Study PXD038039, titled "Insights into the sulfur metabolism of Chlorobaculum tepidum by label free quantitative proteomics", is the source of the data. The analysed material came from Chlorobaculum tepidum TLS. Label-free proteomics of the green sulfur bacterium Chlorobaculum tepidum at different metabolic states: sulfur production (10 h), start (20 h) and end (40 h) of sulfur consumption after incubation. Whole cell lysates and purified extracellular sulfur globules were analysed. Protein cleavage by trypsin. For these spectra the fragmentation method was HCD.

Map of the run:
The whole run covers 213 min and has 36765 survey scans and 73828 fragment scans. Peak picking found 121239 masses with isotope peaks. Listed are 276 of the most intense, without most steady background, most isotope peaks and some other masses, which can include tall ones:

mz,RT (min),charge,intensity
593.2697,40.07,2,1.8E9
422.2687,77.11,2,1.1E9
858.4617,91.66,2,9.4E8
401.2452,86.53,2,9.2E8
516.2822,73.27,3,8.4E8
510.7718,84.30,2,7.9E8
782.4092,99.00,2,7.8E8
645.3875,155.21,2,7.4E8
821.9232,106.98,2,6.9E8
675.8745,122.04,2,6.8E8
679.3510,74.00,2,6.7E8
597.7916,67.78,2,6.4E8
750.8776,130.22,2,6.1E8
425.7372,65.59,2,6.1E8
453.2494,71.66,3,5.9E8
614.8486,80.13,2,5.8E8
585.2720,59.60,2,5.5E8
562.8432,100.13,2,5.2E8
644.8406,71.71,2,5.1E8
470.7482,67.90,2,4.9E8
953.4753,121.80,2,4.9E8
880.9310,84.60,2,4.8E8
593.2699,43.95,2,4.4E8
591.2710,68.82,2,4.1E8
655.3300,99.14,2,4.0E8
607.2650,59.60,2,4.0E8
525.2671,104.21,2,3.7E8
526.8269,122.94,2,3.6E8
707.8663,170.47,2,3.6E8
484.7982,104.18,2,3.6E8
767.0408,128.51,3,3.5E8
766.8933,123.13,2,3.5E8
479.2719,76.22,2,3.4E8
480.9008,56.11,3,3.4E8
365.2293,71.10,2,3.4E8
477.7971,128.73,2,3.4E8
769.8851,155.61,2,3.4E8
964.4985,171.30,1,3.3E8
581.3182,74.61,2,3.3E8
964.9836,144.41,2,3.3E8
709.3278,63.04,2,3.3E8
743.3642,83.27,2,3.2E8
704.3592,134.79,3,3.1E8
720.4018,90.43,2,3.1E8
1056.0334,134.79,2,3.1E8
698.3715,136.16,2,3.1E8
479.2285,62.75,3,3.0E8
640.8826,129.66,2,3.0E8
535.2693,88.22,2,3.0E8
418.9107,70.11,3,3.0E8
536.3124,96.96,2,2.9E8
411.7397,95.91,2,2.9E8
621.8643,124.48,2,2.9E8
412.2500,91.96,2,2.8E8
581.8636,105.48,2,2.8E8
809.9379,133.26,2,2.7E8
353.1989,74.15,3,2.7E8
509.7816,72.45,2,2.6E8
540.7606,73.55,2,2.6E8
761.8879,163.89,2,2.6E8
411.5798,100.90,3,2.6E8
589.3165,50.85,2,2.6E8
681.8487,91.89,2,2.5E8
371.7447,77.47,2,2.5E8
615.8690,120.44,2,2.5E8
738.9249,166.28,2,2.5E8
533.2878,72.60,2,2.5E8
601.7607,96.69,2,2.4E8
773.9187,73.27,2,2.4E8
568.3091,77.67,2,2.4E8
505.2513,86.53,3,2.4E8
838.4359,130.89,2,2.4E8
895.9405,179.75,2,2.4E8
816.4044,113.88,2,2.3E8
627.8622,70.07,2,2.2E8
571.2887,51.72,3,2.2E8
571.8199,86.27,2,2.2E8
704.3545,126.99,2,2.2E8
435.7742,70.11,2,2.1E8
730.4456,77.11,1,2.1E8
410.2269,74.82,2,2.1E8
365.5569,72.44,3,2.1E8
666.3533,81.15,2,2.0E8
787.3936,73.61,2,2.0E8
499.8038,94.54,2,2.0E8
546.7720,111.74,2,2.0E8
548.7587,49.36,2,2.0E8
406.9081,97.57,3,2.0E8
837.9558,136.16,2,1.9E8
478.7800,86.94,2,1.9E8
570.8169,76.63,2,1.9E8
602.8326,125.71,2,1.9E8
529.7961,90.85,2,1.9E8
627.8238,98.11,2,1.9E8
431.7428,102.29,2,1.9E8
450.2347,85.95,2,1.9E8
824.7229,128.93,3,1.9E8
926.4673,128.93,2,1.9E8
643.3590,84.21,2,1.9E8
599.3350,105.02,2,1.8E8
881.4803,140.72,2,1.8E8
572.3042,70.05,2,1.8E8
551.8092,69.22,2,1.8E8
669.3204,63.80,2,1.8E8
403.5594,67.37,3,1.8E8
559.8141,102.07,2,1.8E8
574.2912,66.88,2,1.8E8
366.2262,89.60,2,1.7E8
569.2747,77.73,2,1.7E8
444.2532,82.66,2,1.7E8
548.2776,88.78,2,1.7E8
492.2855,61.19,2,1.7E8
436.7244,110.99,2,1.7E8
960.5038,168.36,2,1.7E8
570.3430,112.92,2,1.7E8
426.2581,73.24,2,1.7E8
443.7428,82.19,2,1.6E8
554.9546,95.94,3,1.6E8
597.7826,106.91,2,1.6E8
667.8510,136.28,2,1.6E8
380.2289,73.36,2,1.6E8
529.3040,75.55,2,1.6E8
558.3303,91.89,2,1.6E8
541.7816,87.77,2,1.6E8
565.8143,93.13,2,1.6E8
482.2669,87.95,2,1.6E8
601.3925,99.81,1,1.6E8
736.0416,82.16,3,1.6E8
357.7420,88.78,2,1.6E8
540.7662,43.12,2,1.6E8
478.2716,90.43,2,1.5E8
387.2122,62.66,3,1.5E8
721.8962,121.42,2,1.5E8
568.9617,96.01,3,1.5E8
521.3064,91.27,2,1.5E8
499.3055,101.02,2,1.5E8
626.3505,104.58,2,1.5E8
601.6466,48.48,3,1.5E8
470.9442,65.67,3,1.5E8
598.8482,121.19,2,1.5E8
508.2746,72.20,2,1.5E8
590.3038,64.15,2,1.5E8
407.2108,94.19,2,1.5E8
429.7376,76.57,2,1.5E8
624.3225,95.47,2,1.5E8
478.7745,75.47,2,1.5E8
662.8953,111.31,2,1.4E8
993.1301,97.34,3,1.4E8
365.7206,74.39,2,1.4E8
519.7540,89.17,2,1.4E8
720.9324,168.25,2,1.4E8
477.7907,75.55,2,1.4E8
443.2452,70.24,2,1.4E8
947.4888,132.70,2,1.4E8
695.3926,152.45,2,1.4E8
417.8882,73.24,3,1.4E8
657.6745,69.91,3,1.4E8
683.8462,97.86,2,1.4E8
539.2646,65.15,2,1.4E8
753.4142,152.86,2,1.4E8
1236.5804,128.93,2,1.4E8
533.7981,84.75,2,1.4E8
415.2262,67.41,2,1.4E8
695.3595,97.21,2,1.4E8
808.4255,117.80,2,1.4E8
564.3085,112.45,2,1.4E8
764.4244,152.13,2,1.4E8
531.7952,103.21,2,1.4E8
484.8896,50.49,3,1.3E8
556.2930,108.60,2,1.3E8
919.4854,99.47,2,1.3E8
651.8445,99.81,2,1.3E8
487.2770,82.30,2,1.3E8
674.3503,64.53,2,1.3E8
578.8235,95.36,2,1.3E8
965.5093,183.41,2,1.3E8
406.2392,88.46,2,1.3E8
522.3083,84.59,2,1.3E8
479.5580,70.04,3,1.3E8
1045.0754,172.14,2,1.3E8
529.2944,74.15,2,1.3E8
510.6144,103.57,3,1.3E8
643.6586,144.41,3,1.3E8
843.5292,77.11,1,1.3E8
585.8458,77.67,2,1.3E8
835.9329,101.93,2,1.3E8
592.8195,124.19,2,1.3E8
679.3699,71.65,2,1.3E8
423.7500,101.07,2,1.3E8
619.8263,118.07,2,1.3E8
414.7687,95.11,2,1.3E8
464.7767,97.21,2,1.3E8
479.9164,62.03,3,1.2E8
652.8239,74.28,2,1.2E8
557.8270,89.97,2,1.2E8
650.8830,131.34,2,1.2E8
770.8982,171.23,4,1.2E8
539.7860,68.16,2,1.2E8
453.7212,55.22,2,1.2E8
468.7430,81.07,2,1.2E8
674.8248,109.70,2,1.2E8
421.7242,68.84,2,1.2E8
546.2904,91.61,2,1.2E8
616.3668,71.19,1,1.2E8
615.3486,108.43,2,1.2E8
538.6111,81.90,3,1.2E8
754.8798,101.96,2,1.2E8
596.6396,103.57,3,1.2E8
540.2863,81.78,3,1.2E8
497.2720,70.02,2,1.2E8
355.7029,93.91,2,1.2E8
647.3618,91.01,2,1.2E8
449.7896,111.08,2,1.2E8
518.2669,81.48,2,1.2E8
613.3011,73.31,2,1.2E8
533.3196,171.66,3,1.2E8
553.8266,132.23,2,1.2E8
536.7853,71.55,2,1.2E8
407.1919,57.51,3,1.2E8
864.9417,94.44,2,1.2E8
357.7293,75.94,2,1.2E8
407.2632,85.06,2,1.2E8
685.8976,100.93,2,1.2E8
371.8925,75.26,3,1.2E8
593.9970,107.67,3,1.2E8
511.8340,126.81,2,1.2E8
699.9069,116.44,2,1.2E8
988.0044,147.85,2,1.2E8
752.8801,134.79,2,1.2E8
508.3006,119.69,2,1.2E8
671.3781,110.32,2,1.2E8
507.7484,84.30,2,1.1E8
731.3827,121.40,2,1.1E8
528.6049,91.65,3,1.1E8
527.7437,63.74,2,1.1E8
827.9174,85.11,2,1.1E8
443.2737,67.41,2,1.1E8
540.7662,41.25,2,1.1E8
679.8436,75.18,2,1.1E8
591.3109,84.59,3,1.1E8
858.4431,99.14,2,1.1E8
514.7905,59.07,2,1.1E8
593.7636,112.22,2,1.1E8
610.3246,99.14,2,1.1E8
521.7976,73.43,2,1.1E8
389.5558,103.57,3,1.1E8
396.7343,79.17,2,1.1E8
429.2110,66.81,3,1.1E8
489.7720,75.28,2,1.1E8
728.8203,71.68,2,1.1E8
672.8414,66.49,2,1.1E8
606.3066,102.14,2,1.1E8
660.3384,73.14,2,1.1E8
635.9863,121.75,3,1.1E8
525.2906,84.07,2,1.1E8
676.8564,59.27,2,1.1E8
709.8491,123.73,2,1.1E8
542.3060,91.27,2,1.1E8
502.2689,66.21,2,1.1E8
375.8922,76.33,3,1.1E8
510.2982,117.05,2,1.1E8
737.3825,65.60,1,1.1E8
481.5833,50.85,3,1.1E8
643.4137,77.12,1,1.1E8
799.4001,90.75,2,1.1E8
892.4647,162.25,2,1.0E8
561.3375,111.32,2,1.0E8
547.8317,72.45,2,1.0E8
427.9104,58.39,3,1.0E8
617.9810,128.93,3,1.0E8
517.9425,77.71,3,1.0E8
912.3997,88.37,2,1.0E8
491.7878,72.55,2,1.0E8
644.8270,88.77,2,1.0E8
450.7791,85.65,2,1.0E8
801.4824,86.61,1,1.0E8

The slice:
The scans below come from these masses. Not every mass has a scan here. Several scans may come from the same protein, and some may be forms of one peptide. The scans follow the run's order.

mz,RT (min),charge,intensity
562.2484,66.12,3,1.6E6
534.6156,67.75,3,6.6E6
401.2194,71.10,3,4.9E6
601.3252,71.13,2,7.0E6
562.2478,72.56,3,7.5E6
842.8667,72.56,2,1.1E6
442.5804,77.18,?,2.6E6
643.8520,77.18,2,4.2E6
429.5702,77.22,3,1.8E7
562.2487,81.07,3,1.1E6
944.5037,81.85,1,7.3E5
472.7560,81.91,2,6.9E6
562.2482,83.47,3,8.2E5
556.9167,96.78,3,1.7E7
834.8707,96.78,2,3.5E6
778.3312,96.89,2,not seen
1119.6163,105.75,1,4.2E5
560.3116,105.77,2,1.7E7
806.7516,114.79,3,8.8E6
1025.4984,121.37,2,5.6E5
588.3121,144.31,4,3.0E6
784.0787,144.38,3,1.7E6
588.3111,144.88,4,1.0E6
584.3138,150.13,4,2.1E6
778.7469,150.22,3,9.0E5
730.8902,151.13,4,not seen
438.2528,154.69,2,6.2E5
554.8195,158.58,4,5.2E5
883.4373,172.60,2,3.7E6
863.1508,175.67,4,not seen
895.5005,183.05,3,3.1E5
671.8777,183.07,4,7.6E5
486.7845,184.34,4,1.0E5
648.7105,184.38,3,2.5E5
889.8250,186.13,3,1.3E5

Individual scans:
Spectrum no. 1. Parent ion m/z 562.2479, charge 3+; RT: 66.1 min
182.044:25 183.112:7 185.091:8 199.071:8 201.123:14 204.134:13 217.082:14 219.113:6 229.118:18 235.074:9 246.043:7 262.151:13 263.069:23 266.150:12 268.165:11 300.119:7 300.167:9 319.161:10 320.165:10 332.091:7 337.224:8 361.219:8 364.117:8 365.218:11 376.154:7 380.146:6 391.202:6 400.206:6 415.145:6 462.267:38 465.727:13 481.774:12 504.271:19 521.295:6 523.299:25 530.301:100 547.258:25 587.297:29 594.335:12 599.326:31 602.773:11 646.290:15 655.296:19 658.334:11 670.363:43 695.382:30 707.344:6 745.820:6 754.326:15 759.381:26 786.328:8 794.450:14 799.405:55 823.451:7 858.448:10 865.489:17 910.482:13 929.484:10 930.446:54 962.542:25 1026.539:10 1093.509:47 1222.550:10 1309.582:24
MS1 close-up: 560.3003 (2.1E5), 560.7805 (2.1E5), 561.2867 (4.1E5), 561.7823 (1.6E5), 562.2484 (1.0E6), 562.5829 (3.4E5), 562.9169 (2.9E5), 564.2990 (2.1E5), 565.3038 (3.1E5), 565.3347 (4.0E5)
Suggested sequence: IDM(+15.99)SEYMEAHTVSR, near certain, 99%
Source protein: Probable chaperone protein ClpB 1 (clpB1, Q8KG79)
What each peak is:
int(SE-18): 199.071
a2: 201.123
int(SE): 217.082
b2: 229.118
int(M(+15.99)S): 235.074
y2: 262.151
int(DM(+15.99)): 263.069
y5^2+: 300.167
y3: 361.219
int(M(+15.99)SE): 364.117
b3: 376.154
int(SEY): 380.146
y7-18^2+: 391.202
y7^2+: 400.206
y4: 462.267
y8^2+: 465.727
y9^2+: 547.258
y5: 599.326
y10-18^2+: 602.773
y11-18^2+: 646.290
y11^2+: 655.296
y6: 670.363
y13-64^2+: 754.326
y13^2+: 786.328
y7: 799.405
y8: 930.446
y9: 1093.509
y10: 1222.550
y11: 1309.582

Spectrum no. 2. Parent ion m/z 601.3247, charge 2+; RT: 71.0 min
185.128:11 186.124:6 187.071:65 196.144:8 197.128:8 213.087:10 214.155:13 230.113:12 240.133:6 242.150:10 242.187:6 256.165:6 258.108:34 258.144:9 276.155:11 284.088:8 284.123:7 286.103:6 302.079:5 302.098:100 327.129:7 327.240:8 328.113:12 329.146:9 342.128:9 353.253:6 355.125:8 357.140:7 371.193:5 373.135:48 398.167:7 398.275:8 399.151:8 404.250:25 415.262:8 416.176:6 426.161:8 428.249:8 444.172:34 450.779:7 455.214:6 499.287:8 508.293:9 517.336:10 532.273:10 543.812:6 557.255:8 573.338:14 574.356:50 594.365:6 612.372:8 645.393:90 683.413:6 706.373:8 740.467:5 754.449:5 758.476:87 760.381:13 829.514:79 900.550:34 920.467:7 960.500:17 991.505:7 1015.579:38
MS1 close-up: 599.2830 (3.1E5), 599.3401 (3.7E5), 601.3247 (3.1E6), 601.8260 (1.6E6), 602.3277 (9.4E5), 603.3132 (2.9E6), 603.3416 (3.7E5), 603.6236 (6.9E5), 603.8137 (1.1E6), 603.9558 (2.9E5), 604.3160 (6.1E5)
Suggested sequence: DADAALAGLKEK, near certain, 99%
Source protein: Probable chaperone protein ClpB 1 (clpB1, Q8KG79)
What each peak is:
int(AL): 185.128
b2: 187.071
int(LAG): 242.150
int(LK): 242.187
int(AAL): 256.165
int(ADA): 258.108
y2-18: 258.144
y2: 276.155
b3-18: 284.088
b3: 302.098
int(ADAA): 329.146
b4-18: 355.125
int(DAAL): 371.193
b4: 373.135
y3: 404.250
y8^2+: 415.262
a5: 416.176
b5-18: 426.161
int(GLKE): 428.249
b5: 444.172
y9^2+: 450.779
y10-18^2+: 499.287
y10^2+: 508.293
y4: 517.336
y11^2+: 543.812
b6: 557.255
y5: 574.356
y6: 645.393
y7-18: 740.467
y7: 758.476
y8: 829.514
y9: 900.550
y10: 1015.579

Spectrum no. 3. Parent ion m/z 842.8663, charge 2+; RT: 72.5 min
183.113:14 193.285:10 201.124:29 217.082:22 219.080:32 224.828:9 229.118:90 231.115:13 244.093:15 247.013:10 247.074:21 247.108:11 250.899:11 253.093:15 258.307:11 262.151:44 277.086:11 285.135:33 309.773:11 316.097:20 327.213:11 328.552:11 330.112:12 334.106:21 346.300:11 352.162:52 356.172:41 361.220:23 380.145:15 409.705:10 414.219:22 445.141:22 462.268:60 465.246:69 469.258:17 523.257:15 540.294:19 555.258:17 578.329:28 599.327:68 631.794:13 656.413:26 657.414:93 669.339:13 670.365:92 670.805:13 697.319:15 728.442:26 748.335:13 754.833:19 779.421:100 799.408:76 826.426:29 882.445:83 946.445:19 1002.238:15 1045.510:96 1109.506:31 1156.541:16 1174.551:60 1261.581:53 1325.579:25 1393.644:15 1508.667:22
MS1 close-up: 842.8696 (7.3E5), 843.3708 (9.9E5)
Same neutral mass as scan 1, in a different charge state, but 6 min later. A modification may sit on another residue here, which would move the fragments between the two sites. Shared peaks include scan 1's b2, y2, y3, y4, y5, y6 and y7.
Suggested sequence: IDMSEYM(+15.99)EAHTVSR, near certain, 99%
Source protein: Probable chaperone protein ClpB 1 (clpB1, Q8KG79)
What each peak is:
a2: 201.124
b2: 229.118
y2: 262.151
int(DMS-18): 316.097
int(DMS): 334.106
y3: 361.220
int(SEY): 380.145
y4: 462.268
y9-64^2+: 523.257
y9^2+: 555.258
y5: 599.327
y6: 670.365
y7: 799.408
y8-64: 882.445
y8: 946.445
y9-64: 1045.510
y9: 1109.506
y10-64: 1174.551
y11-64: 1261.581
y11: 1325.579

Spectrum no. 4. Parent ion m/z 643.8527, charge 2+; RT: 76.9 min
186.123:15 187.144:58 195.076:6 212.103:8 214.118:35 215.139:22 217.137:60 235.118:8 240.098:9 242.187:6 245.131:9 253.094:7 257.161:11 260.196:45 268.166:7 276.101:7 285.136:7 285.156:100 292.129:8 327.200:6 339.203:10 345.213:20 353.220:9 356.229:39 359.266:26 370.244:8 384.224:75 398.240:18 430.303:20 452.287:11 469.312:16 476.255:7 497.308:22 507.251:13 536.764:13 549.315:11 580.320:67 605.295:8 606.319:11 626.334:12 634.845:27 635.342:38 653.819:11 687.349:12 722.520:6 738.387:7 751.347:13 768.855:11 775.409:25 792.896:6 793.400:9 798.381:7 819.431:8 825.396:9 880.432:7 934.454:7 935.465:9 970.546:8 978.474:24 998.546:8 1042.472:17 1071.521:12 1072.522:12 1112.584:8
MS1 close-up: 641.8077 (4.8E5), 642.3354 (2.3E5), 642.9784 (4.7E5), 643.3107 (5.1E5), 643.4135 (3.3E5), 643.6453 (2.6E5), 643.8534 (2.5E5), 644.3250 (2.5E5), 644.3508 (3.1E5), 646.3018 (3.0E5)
Suggested sequence: QQVRPEFLNR, very likely, 90%
Source protein: Probable chaperone protein ClpB 1 (clpB1, Q8KG79)
What each peak is:
b2-17: 240.098
y4: 549.315
parent-18^2+: 634.845
parent-17^2+: 635.342
b6: 738.387
y6: 775.409
a8: 970.546
b8: 998.546
b9: 1112.584
Another precursor seems to contribute: TLLM(+15.99)M(+15.99)PHHDNVVSTSGR (3+), giving b2 215.139, y5 507.251, y6 606.319, y8 819.431, y9 934.454, y10 1071.521

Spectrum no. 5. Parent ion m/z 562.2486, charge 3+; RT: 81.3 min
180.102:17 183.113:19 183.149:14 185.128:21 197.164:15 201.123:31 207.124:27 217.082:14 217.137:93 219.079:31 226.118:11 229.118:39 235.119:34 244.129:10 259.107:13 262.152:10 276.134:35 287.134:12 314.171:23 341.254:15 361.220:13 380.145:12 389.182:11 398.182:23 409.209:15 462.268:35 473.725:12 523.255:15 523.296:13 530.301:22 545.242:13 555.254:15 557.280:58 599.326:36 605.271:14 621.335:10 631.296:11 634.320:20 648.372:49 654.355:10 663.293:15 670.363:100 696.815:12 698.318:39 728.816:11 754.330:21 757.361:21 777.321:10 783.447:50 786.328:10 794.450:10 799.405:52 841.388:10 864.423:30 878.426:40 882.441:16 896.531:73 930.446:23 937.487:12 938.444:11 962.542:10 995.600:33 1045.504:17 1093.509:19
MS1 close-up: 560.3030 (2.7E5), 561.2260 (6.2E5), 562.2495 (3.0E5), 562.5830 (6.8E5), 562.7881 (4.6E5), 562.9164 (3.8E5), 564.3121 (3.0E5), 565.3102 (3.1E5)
The same precursor as scan 1, but 15 min later. A modification may sit on another residue here, which would move the fragments between the two sites. The peaks in common include scan 1's b2, y2, y3, y4, y5, y6, y7 and y13^2+.
Suggested sequence: IDMSEYM(+15.99)EAHTVSR, very likely, 95%
Source protein: Probable chaperone protein ClpB 1 (clpB1, Q8KG79)
What each peak is:
a2: 201.123
b2: 229.118
y2: 262.152
y3: 361.220
int(SEY): 380.145
y4: 462.268
y8^2+: 473.725
y9-64^2+: 523.255
y9^2+: 555.254
y5: 599.326
y11-64^2+: 631.296
y11^2+: 663.293
y6: 670.363
y12-64^2+: 696.815
y12^2+: 728.816
y13-64^2+: 754.330
y13-18^2+: 777.321
y13^2+: 786.328
y7: 799.405
y8-64: 882.441
y9-64: 1045.504

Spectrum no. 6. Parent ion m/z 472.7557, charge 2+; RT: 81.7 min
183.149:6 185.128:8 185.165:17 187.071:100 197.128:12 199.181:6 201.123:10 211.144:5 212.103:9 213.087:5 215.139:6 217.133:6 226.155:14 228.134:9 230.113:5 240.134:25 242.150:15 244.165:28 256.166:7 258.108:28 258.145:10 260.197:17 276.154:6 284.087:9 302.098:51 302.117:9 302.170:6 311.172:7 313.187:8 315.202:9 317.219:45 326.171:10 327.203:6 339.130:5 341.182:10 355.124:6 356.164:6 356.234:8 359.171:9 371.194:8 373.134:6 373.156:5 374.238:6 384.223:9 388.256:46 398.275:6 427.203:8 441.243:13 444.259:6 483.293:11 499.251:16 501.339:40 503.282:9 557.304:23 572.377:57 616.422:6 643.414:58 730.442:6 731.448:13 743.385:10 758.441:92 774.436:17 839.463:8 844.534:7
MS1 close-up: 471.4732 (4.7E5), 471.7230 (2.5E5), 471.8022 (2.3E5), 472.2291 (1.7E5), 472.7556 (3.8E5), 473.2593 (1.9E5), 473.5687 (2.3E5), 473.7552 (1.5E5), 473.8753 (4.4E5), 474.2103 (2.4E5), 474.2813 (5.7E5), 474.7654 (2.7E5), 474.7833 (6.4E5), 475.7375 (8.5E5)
Against scan 2, this peptide measures about 257.14 Da lighter. Shared peaks include scan 2's b2, b3 and b4. Shifted by that mass: scan 2's y4 to 260.197 (y2 here), y5 to 317.219 (y3 here), y6 to 388.256 (y4 here), y7 to 501.339 (y5 here), y8 to 572.377 (y6 here).
Suggested sequence: DADAALAGLK, near certain, 99%
Source protein: Probable chaperone protein ClpB 1 (clpB1, Q8KG79)
What each peak is:
int(AL): 185.128
b2: 187.071
int(LAG): 242.150
int(AAL): 256.166
int(ADA): 258.108
y2: 260.197
b3-18: 284.087
b3: 302.098
int(ALAG): 313.187
y3: 317.219
int(AALA): 327.203
b4-18: 355.124
int(DAAL): 371.194
b4: 373.134
y4: 388.256
y5: 501.339
y6: 572.377
y7: 643.414
y8: 758.441

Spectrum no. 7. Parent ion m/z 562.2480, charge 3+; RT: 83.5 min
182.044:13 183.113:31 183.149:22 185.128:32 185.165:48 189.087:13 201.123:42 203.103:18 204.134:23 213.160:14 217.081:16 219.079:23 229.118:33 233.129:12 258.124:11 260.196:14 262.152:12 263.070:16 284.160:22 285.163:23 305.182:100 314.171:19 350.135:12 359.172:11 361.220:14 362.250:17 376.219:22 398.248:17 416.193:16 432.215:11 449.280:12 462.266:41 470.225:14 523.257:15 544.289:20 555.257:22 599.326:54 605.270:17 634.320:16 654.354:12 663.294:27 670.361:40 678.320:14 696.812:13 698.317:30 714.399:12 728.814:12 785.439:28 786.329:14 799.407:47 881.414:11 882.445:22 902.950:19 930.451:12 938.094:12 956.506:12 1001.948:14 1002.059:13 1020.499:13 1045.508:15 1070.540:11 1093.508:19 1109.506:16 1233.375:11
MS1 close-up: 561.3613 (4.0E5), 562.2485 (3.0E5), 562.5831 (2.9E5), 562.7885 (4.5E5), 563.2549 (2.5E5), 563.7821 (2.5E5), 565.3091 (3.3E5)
Same precursor as scan 1, but 17 min later. A modification may sit on another residue here, which would move the fragments between the two sites. The peaks in common include that scan's b2, y2, y3, y4, y5, y6, y7 and y13^2+.
Suggested sequence: IDMSEYM(+15.99)EAHTVSR, very likely, 95%
Source protein: Probable chaperone protein ClpB 1 (clpB1, Q8KG79)
What each peak is:
a2: 201.123
b2: 229.118
y2: 262.152
y3: 361.220
y4: 462.266
y9-64^2+: 523.257
y9^2+: 555.257
y5: 599.326
y11^2+: 663.294
y6: 670.361
y12-64^2+: 696.812
y12^2+: 728.814
y13^2+: 786.329
y7: 799.407
y8-64: 882.445
y9-64: 1045.508
y9: 1109.506

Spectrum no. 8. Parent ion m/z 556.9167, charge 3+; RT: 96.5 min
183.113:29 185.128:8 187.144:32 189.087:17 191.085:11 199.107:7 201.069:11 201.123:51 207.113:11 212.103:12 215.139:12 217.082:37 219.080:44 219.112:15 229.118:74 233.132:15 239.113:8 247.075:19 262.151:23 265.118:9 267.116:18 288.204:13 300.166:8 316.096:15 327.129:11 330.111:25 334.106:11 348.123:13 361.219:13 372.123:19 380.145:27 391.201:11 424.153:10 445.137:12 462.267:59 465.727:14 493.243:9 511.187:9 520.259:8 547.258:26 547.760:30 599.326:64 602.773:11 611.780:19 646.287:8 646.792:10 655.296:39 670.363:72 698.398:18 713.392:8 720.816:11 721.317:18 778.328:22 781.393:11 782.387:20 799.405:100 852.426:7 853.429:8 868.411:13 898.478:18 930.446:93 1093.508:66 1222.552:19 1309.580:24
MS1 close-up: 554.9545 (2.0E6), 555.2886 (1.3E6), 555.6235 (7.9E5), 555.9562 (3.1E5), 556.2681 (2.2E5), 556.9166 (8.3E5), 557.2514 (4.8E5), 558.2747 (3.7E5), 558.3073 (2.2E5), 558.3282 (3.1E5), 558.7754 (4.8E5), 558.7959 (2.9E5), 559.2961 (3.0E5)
Compared with scan 3, this peptide measures about 15.99 Da lighter. Shared peaks include that scan's b2, y2, y3, y4, y5, y6 and y7. Shifted by that mass, divided by the ion's charge: scan 3's y8 to 930.446, y9 to 1093.508, y9^2+ to 547.258, y11 to 1309.580.
Suggested sequence: IDMSEYMEAHTVSR, near certain, 99%
Source protein: Probable chaperone protein ClpB 1 (clpB1, Q8KG79)
What each peak is:
int(SE-28): 189.087
int(MS-28): 191.085
int(MS-18): 201.069
a2: 201.123
int(SE): 217.082
int(MS): 219.080
b2: 229.118
int(HT): 239.113
int(DM): 247.075
y2: 262.151
y5^2+: 300.166
int(DMS-18): 316.096
int(MSE-18): 330.111
int(DMS): 334.106
int(MSE): 348.123
y3: 361.219
int(SEY): 380.145
y7-18^2+: 391.201
int(EYM): 424.153
y4: 462.267
y8^2+: 465.727
int(MSEY): 511.187
y9^2+: 547.258
y9^2+ isotope: 547.760
y5: 599.326
y10-18^2+: 602.773
y10^2+: 611.780
y11-18^2+: 646.287
y11-18^2+ isotope: 646.792
y11^2+: 655.296
y6: 670.363
y12^2+: 720.816
y12^2+ isotope: 721.317
y13^2+: 778.328
y7-18: 781.393
y7: 799.405
y8: 930.446
y9: 1093.508
y10: 1222.552
y11: 1309.580

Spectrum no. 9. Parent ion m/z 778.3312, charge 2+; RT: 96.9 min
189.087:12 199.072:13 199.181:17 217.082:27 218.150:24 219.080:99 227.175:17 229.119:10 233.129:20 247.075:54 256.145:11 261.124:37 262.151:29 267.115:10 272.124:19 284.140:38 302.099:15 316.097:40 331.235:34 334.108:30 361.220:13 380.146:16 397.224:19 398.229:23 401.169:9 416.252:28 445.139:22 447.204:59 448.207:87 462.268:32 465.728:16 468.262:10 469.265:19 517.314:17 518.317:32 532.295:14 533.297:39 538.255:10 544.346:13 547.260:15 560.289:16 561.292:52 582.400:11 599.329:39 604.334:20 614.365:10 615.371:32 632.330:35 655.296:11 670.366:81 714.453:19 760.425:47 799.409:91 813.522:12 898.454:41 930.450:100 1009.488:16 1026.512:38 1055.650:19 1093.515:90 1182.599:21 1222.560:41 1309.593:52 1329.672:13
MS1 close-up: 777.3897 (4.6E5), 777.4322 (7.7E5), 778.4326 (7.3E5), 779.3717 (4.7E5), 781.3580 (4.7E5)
Compared with scan 8, the neutral mass is about 113.08 Da lighter. Shared peaks include scan 8's y7, y8, y8^2+, y9, y9^2+, y10, y11 and y11^2+.
Suggested sequence: DMSEYMEAHTVSR, near certain, 99%
Source protein: Probable chaperone protein ClpB 1 (clpB1, Q8KG79)
What each peak is:
int(SE-28): 189.087
int(SE-18): 199.072
int(SE): 217.082
a2: 219.080
b2: 247.075
y2: 262.151
b3-18: 316.097
b3: 334.108
y3: 361.220
int(SEY): 380.146
b4-18: 445.139
y4: 462.268
y8^2+: 465.728
y9-18^2+: 538.255
y9^2+: 547.260
y5: 599.329
y11^2+: 655.296
y6: 670.366
y7: 799.409
y8: 930.450
y9: 1093.515
y10: 1222.560
y11: 1309.593

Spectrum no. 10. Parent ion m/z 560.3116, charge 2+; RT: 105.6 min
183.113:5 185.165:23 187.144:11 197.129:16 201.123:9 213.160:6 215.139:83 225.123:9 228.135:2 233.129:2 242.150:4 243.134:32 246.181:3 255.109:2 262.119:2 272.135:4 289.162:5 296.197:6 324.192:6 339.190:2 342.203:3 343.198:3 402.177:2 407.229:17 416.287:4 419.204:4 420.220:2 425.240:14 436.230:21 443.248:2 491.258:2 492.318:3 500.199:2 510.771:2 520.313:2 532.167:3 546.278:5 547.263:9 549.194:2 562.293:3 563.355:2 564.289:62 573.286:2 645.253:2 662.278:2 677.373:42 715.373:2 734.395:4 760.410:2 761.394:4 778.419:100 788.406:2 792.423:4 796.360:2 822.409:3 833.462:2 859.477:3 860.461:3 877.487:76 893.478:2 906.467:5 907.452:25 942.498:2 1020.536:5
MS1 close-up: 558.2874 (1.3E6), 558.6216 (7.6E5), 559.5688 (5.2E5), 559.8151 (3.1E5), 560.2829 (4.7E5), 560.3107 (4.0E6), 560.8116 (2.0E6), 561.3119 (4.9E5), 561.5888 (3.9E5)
Suggested sequence: EIVTIQFNR, near certain, 99%
Source protein: Probable chaperone protein ClpB 1 (clpB1, Q8KG79)
What each peak is:
int(VT-18): 183.113
int(VT): 201.123
a2: 215.139
b2-18: 225.123
int(IQ): 242.150
b2: 243.134
int(FN): 262.119
y2-17: 272.135
y2: 289.162
b3-18: 324.192
y5^2+: 339.190
b3: 342.203
int(TIQ): 343.198
y3-17: 419.204
b4-18: 425.240
y3: 436.230
b4: 443.248
y4-18: 546.278
y4-17: 547.263
y4: 564.289
y5: 677.373
y6-18: 760.410
y6-17: 761.394
y6: 778.419
y7-18: 859.477
y7-17: 860.461
y7: 877.487
Another precursor seems to contribute: VLNDNFGIVK (2+), giving b2 213.160, y2 246.181, y4 416.287, y5 563.355, y7 792.423, y8 906.467

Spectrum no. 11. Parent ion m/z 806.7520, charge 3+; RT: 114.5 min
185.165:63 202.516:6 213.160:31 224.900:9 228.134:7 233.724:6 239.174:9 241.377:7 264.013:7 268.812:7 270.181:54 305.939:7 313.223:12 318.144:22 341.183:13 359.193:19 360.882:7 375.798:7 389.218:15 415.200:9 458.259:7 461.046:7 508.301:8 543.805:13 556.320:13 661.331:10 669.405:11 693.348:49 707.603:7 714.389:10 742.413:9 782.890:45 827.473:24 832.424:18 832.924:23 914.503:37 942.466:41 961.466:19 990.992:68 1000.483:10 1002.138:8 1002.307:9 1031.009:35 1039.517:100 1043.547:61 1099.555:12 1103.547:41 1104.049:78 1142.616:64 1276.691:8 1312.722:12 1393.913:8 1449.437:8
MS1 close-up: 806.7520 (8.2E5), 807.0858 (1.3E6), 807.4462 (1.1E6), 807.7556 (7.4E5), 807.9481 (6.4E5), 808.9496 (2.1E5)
Suggested sequence: LVGAPPGYVGYEEGGQLTEAVRR, very likely, 90%
Source protein: Probable chaperone protein ClpB 1 (clpB1, Q8KG79)
What each peak is:
a2: 185.165
b2: 213.160
int(VGA): 228.134
b3: 270.181
int(PGY): 318.144
int(PPGY): 415.200
y10^2+: 543.805
y6-17: 714.389
y14^2+: 782.890
y7-17: 827.473
y15^2+: 832.424
y15^2+ isotope: 832.924
y17^2+: 942.466
y18^2+: 990.992
y19-17^2+: 1031.009
y19^2+: 1039.517
y21^2+: 1103.547
y21^2+ isotope: 1104.049
Another precursor seems to contribute: LSTGIVESGTLPNGLR (2+), giving b4 359.193, y5 556.320, y6 669.405, y9 914.503, y10 1043.547, y11 1142.616, y13 1312.722

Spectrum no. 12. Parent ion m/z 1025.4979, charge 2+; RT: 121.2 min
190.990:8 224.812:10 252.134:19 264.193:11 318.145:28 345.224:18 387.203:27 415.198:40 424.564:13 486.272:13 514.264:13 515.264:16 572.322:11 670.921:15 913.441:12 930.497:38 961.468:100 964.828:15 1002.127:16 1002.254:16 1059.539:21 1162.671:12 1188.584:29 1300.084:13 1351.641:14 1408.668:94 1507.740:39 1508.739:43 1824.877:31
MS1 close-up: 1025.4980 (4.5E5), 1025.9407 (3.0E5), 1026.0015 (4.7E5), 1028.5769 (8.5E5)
Suggested sequence: GAPPGYVGYEEGGQLTEAVR, very likely, 90%
Source protein: Probable chaperone protein ClpB 1 (clpB1, Q8KG79)
What each peak is:
int(PPG): 252.134
int(PGY): 318.145
y3: 345.224
int(PPGY): 415.198
int(PPGYV): 514.264
y9: 930.497
y18^2+: 961.468
y10: 1059.539
y11: 1188.584
y12: 1351.641
y13: 1408.668
y14: 1507.740
y14 isotope: 1508.739
y17: 1824.877

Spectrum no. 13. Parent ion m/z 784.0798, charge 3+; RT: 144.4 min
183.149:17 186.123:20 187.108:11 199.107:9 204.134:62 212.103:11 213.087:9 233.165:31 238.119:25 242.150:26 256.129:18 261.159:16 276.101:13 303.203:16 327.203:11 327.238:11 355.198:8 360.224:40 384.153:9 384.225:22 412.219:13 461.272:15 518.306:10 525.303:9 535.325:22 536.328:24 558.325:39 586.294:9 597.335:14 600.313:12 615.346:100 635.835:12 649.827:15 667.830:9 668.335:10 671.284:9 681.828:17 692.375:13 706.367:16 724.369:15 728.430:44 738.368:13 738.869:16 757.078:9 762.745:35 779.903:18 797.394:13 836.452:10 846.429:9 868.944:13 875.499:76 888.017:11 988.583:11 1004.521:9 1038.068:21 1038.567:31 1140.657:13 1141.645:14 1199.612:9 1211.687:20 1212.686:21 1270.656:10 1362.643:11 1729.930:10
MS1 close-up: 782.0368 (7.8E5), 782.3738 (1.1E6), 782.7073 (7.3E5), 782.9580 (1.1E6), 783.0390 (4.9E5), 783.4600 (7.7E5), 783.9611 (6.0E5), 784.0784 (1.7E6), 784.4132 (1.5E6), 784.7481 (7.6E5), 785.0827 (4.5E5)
Suggested sequence: AGM(+15.99)GDEKRPIGSFIFLGPTGVGK, very likely, 90%
Source protein: Probable chaperone protein ClpB 1 (clpB1, Q8KG79)
What each peak is:
y2-18: 186.123
y2-17: 187.108
int(PT): 199.107
y2: 204.134
b3-64: 212.103
int(FI-28): 233.165
int(GPT-18): 238.119
int(GPT): 256.129
int(FI): 261.159
b3: 276.101
y3: 303.203
int(PIGS): 355.198
y4: 360.224
b5-64: 384.153
int(PTGVG): 412.219
y5: 461.272
y6: 558.325
y7-18: 597.335
y7: 615.346
b13^2+: 681.828
y8: 728.430
b14^2+: 738.368
b14^2+ isotope: 738.869
parent-64^3+: 762.745
b8-64: 797.394
y9: 875.499
y10: 988.583
y20^2+: 1038.068
y20^2+ isotope: 1038.567
b13: 1362.643

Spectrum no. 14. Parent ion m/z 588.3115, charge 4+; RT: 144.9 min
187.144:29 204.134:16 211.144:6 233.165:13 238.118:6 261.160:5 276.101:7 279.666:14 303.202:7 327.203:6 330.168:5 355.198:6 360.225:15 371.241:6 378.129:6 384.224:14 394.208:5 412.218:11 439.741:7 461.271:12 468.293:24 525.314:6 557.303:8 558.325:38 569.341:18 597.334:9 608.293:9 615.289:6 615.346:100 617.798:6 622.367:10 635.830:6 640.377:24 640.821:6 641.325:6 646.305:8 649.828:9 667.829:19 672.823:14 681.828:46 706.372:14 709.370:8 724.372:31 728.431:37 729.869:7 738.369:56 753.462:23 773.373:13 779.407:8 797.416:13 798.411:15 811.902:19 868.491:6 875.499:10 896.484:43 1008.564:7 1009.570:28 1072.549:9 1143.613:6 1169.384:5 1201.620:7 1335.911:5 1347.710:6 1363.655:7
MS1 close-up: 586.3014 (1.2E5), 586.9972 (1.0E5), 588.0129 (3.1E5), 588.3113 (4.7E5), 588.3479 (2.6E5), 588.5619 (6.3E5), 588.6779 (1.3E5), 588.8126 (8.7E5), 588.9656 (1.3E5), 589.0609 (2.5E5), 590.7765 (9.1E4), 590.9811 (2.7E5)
Same neutral mass as scan 13, in a different charge state. Shared peaks include scan 13's y2, y3, y4, y5, y6, y7, y8 and y9.
Suggested sequence: AGM(+15.99)GDEKRPIGSFIFLGPTGVGK, near certain, 99%
Source protein: Probable chaperone protein ClpB 1 (clpB1, Q8KG79)
What each peak is:
y2: 204.134
int(PI): 211.144
int(FI-28): 233.165
int(FI): 261.160
b3: 276.101
y6^2+: 279.666
y3: 303.202
int(PIGS): 355.198
y4: 360.225
int(PTGVG): 412.218
y5: 461.271
y6: 558.325
y7-18: 597.334
b12^2+: 608.293
y7: 615.346
b13-18^2+: 672.823
b13^2+: 681.828
y8: 728.431
b14^2+: 738.369
b15^2+: 811.902
y9: 875.499

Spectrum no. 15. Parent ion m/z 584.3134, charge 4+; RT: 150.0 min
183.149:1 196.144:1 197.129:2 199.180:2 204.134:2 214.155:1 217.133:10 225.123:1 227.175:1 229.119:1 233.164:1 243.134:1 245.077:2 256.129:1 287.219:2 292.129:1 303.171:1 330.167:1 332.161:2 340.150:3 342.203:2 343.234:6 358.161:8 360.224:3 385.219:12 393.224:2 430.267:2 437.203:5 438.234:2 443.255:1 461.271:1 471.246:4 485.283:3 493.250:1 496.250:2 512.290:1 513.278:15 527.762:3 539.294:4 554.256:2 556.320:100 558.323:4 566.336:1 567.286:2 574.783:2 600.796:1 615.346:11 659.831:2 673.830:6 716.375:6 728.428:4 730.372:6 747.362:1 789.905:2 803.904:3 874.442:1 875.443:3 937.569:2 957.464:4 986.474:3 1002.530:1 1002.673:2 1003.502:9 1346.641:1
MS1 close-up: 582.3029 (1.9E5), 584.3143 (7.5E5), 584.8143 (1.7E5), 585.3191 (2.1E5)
Compared with scan 14, this peptide measures about 15.99 Da lighter. The peaks in common include scan 14's y2, y4, y5, y6, y7 and y8. Moved by the same mass, divided by the ion's charge: that scan's b13^2+ to 673.830, b14^2+ to 730.372, b15^2+ to 803.904.
Suggested sequence: AGMGDEKRPIGSFIFLGPTGVGK, very likely, 90%
Source protein: Probable chaperone protein ClpB 1 (clpB1, Q8KG79)
What each peak is:
y2: 204.134
y4: 360.224
y5: 461.271
y6: 558.323
y7: 615.346
b13^2+: 673.830
y8: 728.428
b14^2+: 730.372
b15^2+: 803.904
b13: 1346.641

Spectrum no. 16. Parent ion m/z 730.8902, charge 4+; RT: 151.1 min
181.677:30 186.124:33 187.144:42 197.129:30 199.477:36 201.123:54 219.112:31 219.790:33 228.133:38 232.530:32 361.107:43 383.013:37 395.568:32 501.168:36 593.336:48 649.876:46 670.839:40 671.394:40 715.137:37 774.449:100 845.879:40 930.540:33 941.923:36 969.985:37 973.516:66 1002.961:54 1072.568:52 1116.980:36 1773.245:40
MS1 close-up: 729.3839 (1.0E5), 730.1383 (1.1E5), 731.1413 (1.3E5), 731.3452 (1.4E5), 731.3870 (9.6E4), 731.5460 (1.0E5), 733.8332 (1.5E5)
Suggested sequence: AGM(+15.99)GDEKRPIGSFIFLGPTGVGKTELAR, toss-up, 60%
Source protein: Probable chaperone protein ClpB 1 (clpB1, Q8KG79), if the peptide is right
What each peak is:
y12^2+: 593.336
y13^2+: 649.876
y7: 774.449
y9: 930.540

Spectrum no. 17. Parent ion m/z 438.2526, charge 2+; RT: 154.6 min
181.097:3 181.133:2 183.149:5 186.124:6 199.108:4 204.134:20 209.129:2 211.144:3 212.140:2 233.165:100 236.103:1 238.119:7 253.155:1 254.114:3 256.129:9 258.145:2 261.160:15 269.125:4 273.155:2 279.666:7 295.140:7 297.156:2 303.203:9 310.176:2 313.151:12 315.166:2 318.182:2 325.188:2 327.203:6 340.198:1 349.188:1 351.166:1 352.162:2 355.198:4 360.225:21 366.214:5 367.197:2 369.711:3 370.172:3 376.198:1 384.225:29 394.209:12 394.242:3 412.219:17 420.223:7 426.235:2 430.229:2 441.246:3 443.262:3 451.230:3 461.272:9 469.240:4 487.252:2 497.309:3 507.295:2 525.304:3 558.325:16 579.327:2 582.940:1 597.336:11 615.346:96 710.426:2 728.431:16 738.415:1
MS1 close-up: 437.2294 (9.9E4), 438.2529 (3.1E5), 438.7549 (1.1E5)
Relative to scan 15, the neutral mass is about 1458.73 Da lighter. Recurring here: scan 15's y2, y4, y5, y6, y7 and y8.
Suggested sequence: FLGPTGVGK, near certain, 99%
Source protein: Probable chaperone protein ClpB 1 (clpB1, Q8KG79)
What each peak is:
int(PT-18): 181.097
y2-18: 186.124
int(PT): 199.108
y2: 204.134
a2: 233.165
int(GPT-18): 238.119
int(GPT): 256.129
int(TGV): 258.145
b2: 261.160
y6^2+: 279.666
y3: 303.203
int(GPTG): 313.151
int(TGVG): 315.166
b3: 318.182
int(PTGV): 355.198
y4: 360.225
int(PTGVG): 412.219
y5-18: 443.262
y5: 461.272
y6: 558.325
y7-18: 597.336
y7: 615.346
y8-18: 710.426
y8: 728.431

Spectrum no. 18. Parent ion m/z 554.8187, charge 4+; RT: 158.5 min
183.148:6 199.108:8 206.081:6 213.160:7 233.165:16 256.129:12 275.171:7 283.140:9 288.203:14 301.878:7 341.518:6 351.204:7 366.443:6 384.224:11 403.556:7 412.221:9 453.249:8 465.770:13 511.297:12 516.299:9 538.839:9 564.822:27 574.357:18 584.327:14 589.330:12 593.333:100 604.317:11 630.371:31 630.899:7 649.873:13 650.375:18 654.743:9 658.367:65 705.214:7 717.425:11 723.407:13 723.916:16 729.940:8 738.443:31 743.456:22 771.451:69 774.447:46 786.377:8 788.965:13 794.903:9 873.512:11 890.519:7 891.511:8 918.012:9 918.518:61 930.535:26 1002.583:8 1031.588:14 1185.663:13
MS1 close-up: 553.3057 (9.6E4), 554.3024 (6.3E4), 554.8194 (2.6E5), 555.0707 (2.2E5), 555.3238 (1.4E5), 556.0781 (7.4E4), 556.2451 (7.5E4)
Suggested sequence: RPIGSFIFLGPTGVGKTELAR, near certain, 99%
Source protein: Probable chaperone protein ClpB 1 (clpB1, Q8KG79)
What each peak is:
int(PT): 199.108
int(GPT): 256.129
int(PTGVG): 412.221
y9^2+: 465.770
b5: 511.297
b9^2+: 516.299
y11^2+: 564.822
y5: 589.330
b11^2+: 593.333
a6: 630.371
y13^2+: 649.873
y13^2+ isotope: 650.375
b6: 658.367
y6: 717.425
y14^2+: 723.407
a7: 743.456
b7: 771.451
y7: 774.447
y8: 873.512
a8: 890.519
b8: 918.518
y9: 930.535
b9: 1031.588
b11: 1185.663

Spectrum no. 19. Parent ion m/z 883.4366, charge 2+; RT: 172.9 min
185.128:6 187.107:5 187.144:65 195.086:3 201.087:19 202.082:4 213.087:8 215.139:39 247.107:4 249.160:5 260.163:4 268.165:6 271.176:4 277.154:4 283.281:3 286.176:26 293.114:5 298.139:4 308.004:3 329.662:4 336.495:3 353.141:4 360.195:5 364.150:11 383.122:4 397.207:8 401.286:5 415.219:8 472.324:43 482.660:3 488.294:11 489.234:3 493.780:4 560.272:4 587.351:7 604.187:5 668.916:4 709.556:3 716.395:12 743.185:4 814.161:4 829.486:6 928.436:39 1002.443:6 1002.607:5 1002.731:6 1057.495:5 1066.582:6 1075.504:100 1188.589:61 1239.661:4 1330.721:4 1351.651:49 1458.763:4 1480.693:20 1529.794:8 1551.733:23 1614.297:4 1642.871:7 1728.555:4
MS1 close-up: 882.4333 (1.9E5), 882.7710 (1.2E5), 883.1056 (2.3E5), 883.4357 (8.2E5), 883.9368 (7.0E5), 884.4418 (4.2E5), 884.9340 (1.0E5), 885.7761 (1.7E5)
Suggested sequence: TLAEYLFD(-18.01)DEDALIR, toss-up, 45% / TLAEYLFDD(-18.01)EDALIR, toss-up, 45%
Same sequence; the site is what is uncertain.
Source protein: Probable chaperone protein ClpB 1 (clpB1, Q8KG79)
What each peak is, taking the likeliest candidate:
int(LA): 185.128
a2: 187.144
int(AE): 201.087
b2: 215.139
int(YL-28): 249.160
b3-18: 268.165
y2-17: 271.176
int(YL): 277.154
b3: 286.176
int(EY): 293.114
int(AEY): 364.150
b4-18: 397.207
y3: 401.286
b4: 415.219
y4: 472.324
b5-18: 560.272
y5: 587.351
y6: 716.395
y8: 928.436
y9-18: 1057.495
y9: 1075.504
y10: 1188.589
y11: 1351.651
y12: 1480.693
y13: 1551.733

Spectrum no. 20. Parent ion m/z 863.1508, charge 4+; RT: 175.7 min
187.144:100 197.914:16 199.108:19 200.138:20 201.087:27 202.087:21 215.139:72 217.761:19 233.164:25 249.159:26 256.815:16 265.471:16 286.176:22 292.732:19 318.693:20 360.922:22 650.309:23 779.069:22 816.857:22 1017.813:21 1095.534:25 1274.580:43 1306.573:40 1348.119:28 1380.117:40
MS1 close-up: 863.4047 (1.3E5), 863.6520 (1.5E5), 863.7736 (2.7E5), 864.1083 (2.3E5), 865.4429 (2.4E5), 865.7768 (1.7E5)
Suggested sequence: TLAEYLFDDEDALIRIDMSEYM(+15.99)EAHTVSR, long shot, 35% / TLAEYLFDDEDALIRIDM(+15.99)SEYMEAHTVSR, long shot, 25%
Same sequence; the site is what is uncertain.
Source protein: Probable chaperone protein ClpB 1 (clpB1, Q8KG79), if the peptide is right
What each peak is, taking the likeliest candidate:
a2: 187.144
b2: 215.139
b3: 286.176
y22-64^2+: 1274.580
y22^2+: 1306.573
y23-64^2+: 1348.119
y23^2+: 1380.117

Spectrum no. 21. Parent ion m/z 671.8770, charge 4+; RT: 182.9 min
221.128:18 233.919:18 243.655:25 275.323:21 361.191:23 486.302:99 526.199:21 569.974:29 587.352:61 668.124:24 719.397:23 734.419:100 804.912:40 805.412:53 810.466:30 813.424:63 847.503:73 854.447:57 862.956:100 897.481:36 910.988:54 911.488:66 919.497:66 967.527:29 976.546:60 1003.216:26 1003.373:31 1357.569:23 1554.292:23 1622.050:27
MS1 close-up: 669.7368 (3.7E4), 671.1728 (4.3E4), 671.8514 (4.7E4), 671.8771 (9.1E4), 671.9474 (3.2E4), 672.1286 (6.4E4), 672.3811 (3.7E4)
Suggested sequence: QQVRPEFLNRIDEVILFTPLTR, very likely, 90%
Source protein: Probable chaperone protein ClpB 1 (clpB1, Q8KG79)
What each peak is:
y4^2+: 243.655
y4: 486.302
y5: 587.352
y6: 734.419
b13-17^2+: 804.912
b13-17^2+ isotope: 805.412
b13^2+: 813.424
y7: 847.503
b14-17^2+: 854.447
b14^2+: 862.956
b15-17^2+: 910.988
b15-17^2+ isotope: 911.488
b15^2+: 919.497
b16-17^2+: 967.527

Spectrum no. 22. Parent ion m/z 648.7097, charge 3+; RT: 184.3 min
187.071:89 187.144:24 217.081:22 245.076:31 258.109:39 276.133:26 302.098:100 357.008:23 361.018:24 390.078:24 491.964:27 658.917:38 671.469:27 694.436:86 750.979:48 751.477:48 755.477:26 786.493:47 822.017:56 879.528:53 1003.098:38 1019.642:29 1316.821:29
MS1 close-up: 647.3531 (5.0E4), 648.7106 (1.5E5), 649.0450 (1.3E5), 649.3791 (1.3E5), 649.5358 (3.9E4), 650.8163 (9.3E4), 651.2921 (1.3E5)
Relative to scan 2, this peptide measures about 742.47 Da heavier. Recurring here: scan 2's b2 and b3. Moved by the same mass, divided by the ion's charge: scan 2's y5 to 1316.821 (y11 here), y8^2+ to 786.493 (y14^2+ here), y9^2+ to 822.017 (y15^2+ here), y10^2+ to 879.528 (y16^2+ here).
Suggested sequence: DADAALAGLKEKLFQLLK, very likely, 90%
Source protein: Probable chaperone protein ClpB 1 (clpB1, Q8KG79)
What each peak is:
b2: 187.071
y3^2+: 187.144
int(ADA): 258.109
int(FQ): 276.133
b3: 302.098
y11^2+: 658.917
y12^2+: 694.436
y13^2+: 750.979
y13^2+ isotope: 751.477
y14^2+: 786.493
y15^2+: 822.017
y16^2+: 879.528
y11: 1316.821

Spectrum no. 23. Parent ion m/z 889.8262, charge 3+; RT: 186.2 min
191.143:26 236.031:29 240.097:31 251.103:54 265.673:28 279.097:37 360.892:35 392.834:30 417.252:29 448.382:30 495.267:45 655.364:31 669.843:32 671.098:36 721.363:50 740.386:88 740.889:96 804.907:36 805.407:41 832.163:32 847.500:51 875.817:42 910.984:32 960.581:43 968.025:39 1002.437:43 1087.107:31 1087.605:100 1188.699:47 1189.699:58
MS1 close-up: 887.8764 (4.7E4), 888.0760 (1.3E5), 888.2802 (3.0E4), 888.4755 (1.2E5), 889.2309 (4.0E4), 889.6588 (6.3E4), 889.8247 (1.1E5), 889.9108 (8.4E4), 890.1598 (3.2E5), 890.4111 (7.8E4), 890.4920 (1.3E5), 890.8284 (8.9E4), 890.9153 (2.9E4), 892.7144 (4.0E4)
Relative to scan 21, this peptide measures about 17.02 Da lighter. The peaks in common include scan 21's y7. Moved by the same mass, divided by the ion's charge: that scan's b13^2+ to 804.907, b15^2+ to 910.984.
Suggested sequence: (-17.03)-QQVRPEFLNRIDEVILFTPLTR, very likely, 90%
Source protein: Probable chaperone protein ClpB 1 (clpB1, Q8KG79)
What each peak is:
b2: 240.097
b4: 495.267
b6: 721.363
b12^2+: 740.386
b12^2+ isotope: 740.889
b13^2+: 804.907
b13^2+ isotope: 805.407
y7: 847.500
b15^2+: 910.984
y8: 960.581
y18^2+: 1087.107
y10: 1188.699
y10 isotope: 1189.699

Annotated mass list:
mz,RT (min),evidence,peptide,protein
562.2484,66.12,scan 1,IDM(+15.99)SEYMEAHTVSR,clpB1
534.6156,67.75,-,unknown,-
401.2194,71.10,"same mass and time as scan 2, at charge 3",DADAALAGLKEK,clpB1
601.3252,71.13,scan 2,DADAALAGLKEK,clpB1
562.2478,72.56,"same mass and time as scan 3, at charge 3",IDMSEYM(+15.99)EAHTVSR,clpB1
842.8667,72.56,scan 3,IDMSEYM(+15.99)EAHTVSR,clpB1
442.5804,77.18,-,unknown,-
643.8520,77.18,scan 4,QQVRPEFLNR,clpB1
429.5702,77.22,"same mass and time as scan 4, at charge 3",QQVRPEFLNR,clpB1
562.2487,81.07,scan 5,IDMSEYM(+15.99)EAHTVSR,clpB1
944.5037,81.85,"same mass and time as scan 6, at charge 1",DADAALAGLK,clpB1
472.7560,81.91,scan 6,DADAALAGLK,clpB1
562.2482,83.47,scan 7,IDMSEYM(+15.99)EAHTVSR,clpB1
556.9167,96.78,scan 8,IDMSEYMEAHTVSR,clpB1
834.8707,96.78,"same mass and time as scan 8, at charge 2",IDMSEYMEAHTVSR,clpB1
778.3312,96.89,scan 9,DMSEYMEAHTVSR,clpB1
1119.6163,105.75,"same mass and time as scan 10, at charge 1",EIVTIQFNR,clpB1
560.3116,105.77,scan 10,EIVTIQFNR,clpB1
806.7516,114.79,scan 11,LVGAPPGYVGYEEGGQLTEAVRR,clpB1
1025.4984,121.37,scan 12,GAPPGYVGYEEGGQLTEAVR,clpB1
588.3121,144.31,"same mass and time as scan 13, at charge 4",AGM(+15.99)GDEKRPIGSFIFLGPTGVGK,clpB1
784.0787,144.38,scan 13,AGM(+15.99)GDEKRPIGSFIFLGPTGVGK,clpB1
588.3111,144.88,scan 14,AGM(+15.99)GDEKRPIGSFIFLGPTGVGK,clpB1
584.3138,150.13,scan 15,AGMGDEKRPIGSFIFLGPTGVGK,clpB1
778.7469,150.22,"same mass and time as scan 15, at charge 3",AGMGDEKRPIGSFIFLGPTGVGK,clpB1
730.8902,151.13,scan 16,AGM(+15.99)GDEKRPIGSFIFLGPTGVGKTELAR (uncertain),"clpB1, if the peptide is right"
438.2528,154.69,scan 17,FLGPTGVGK,clpB1
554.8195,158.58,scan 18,RPIGSFIFLGPTGVGKTELAR,clpB1
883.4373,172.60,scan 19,TLAEYLFD(-18.01)DEDALIR (site uncertain),clpB1
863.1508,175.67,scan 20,TLAEYLFDDEDALIRIDMSEYM(+15.99)EAHTVSR (only a guess),"clpB1, if the peptide is right"
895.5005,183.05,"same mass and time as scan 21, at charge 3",QQVRPEFLNRIDEVILFTPLTR,clpB1
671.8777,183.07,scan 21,QQVRPEFLNRIDEVILFTPLTR,clpB1
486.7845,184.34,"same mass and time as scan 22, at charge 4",DADAALAGLKEKLFQLLK,clpB1
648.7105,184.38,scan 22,DADAALAGLKEKLFQLLK,clpB1
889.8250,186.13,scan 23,(-17.03)-QQVRPEFLNRIDEVILFTPLTR,clpB1

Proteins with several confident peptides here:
- Scans 1, 2, 3, 4, 5, 6, 7, 8, 9, 10, 11, 12, 13, 14, 15, 17, 18, 19, 21, 22 and 23: 14 peptides of Probable chaperone protein ClpB 1 (clpB1, Q8KG79). These scans cover residues 162-241, 309-348 and 353-361 of its 438 residues. Scans 16 and 20 may belong here too.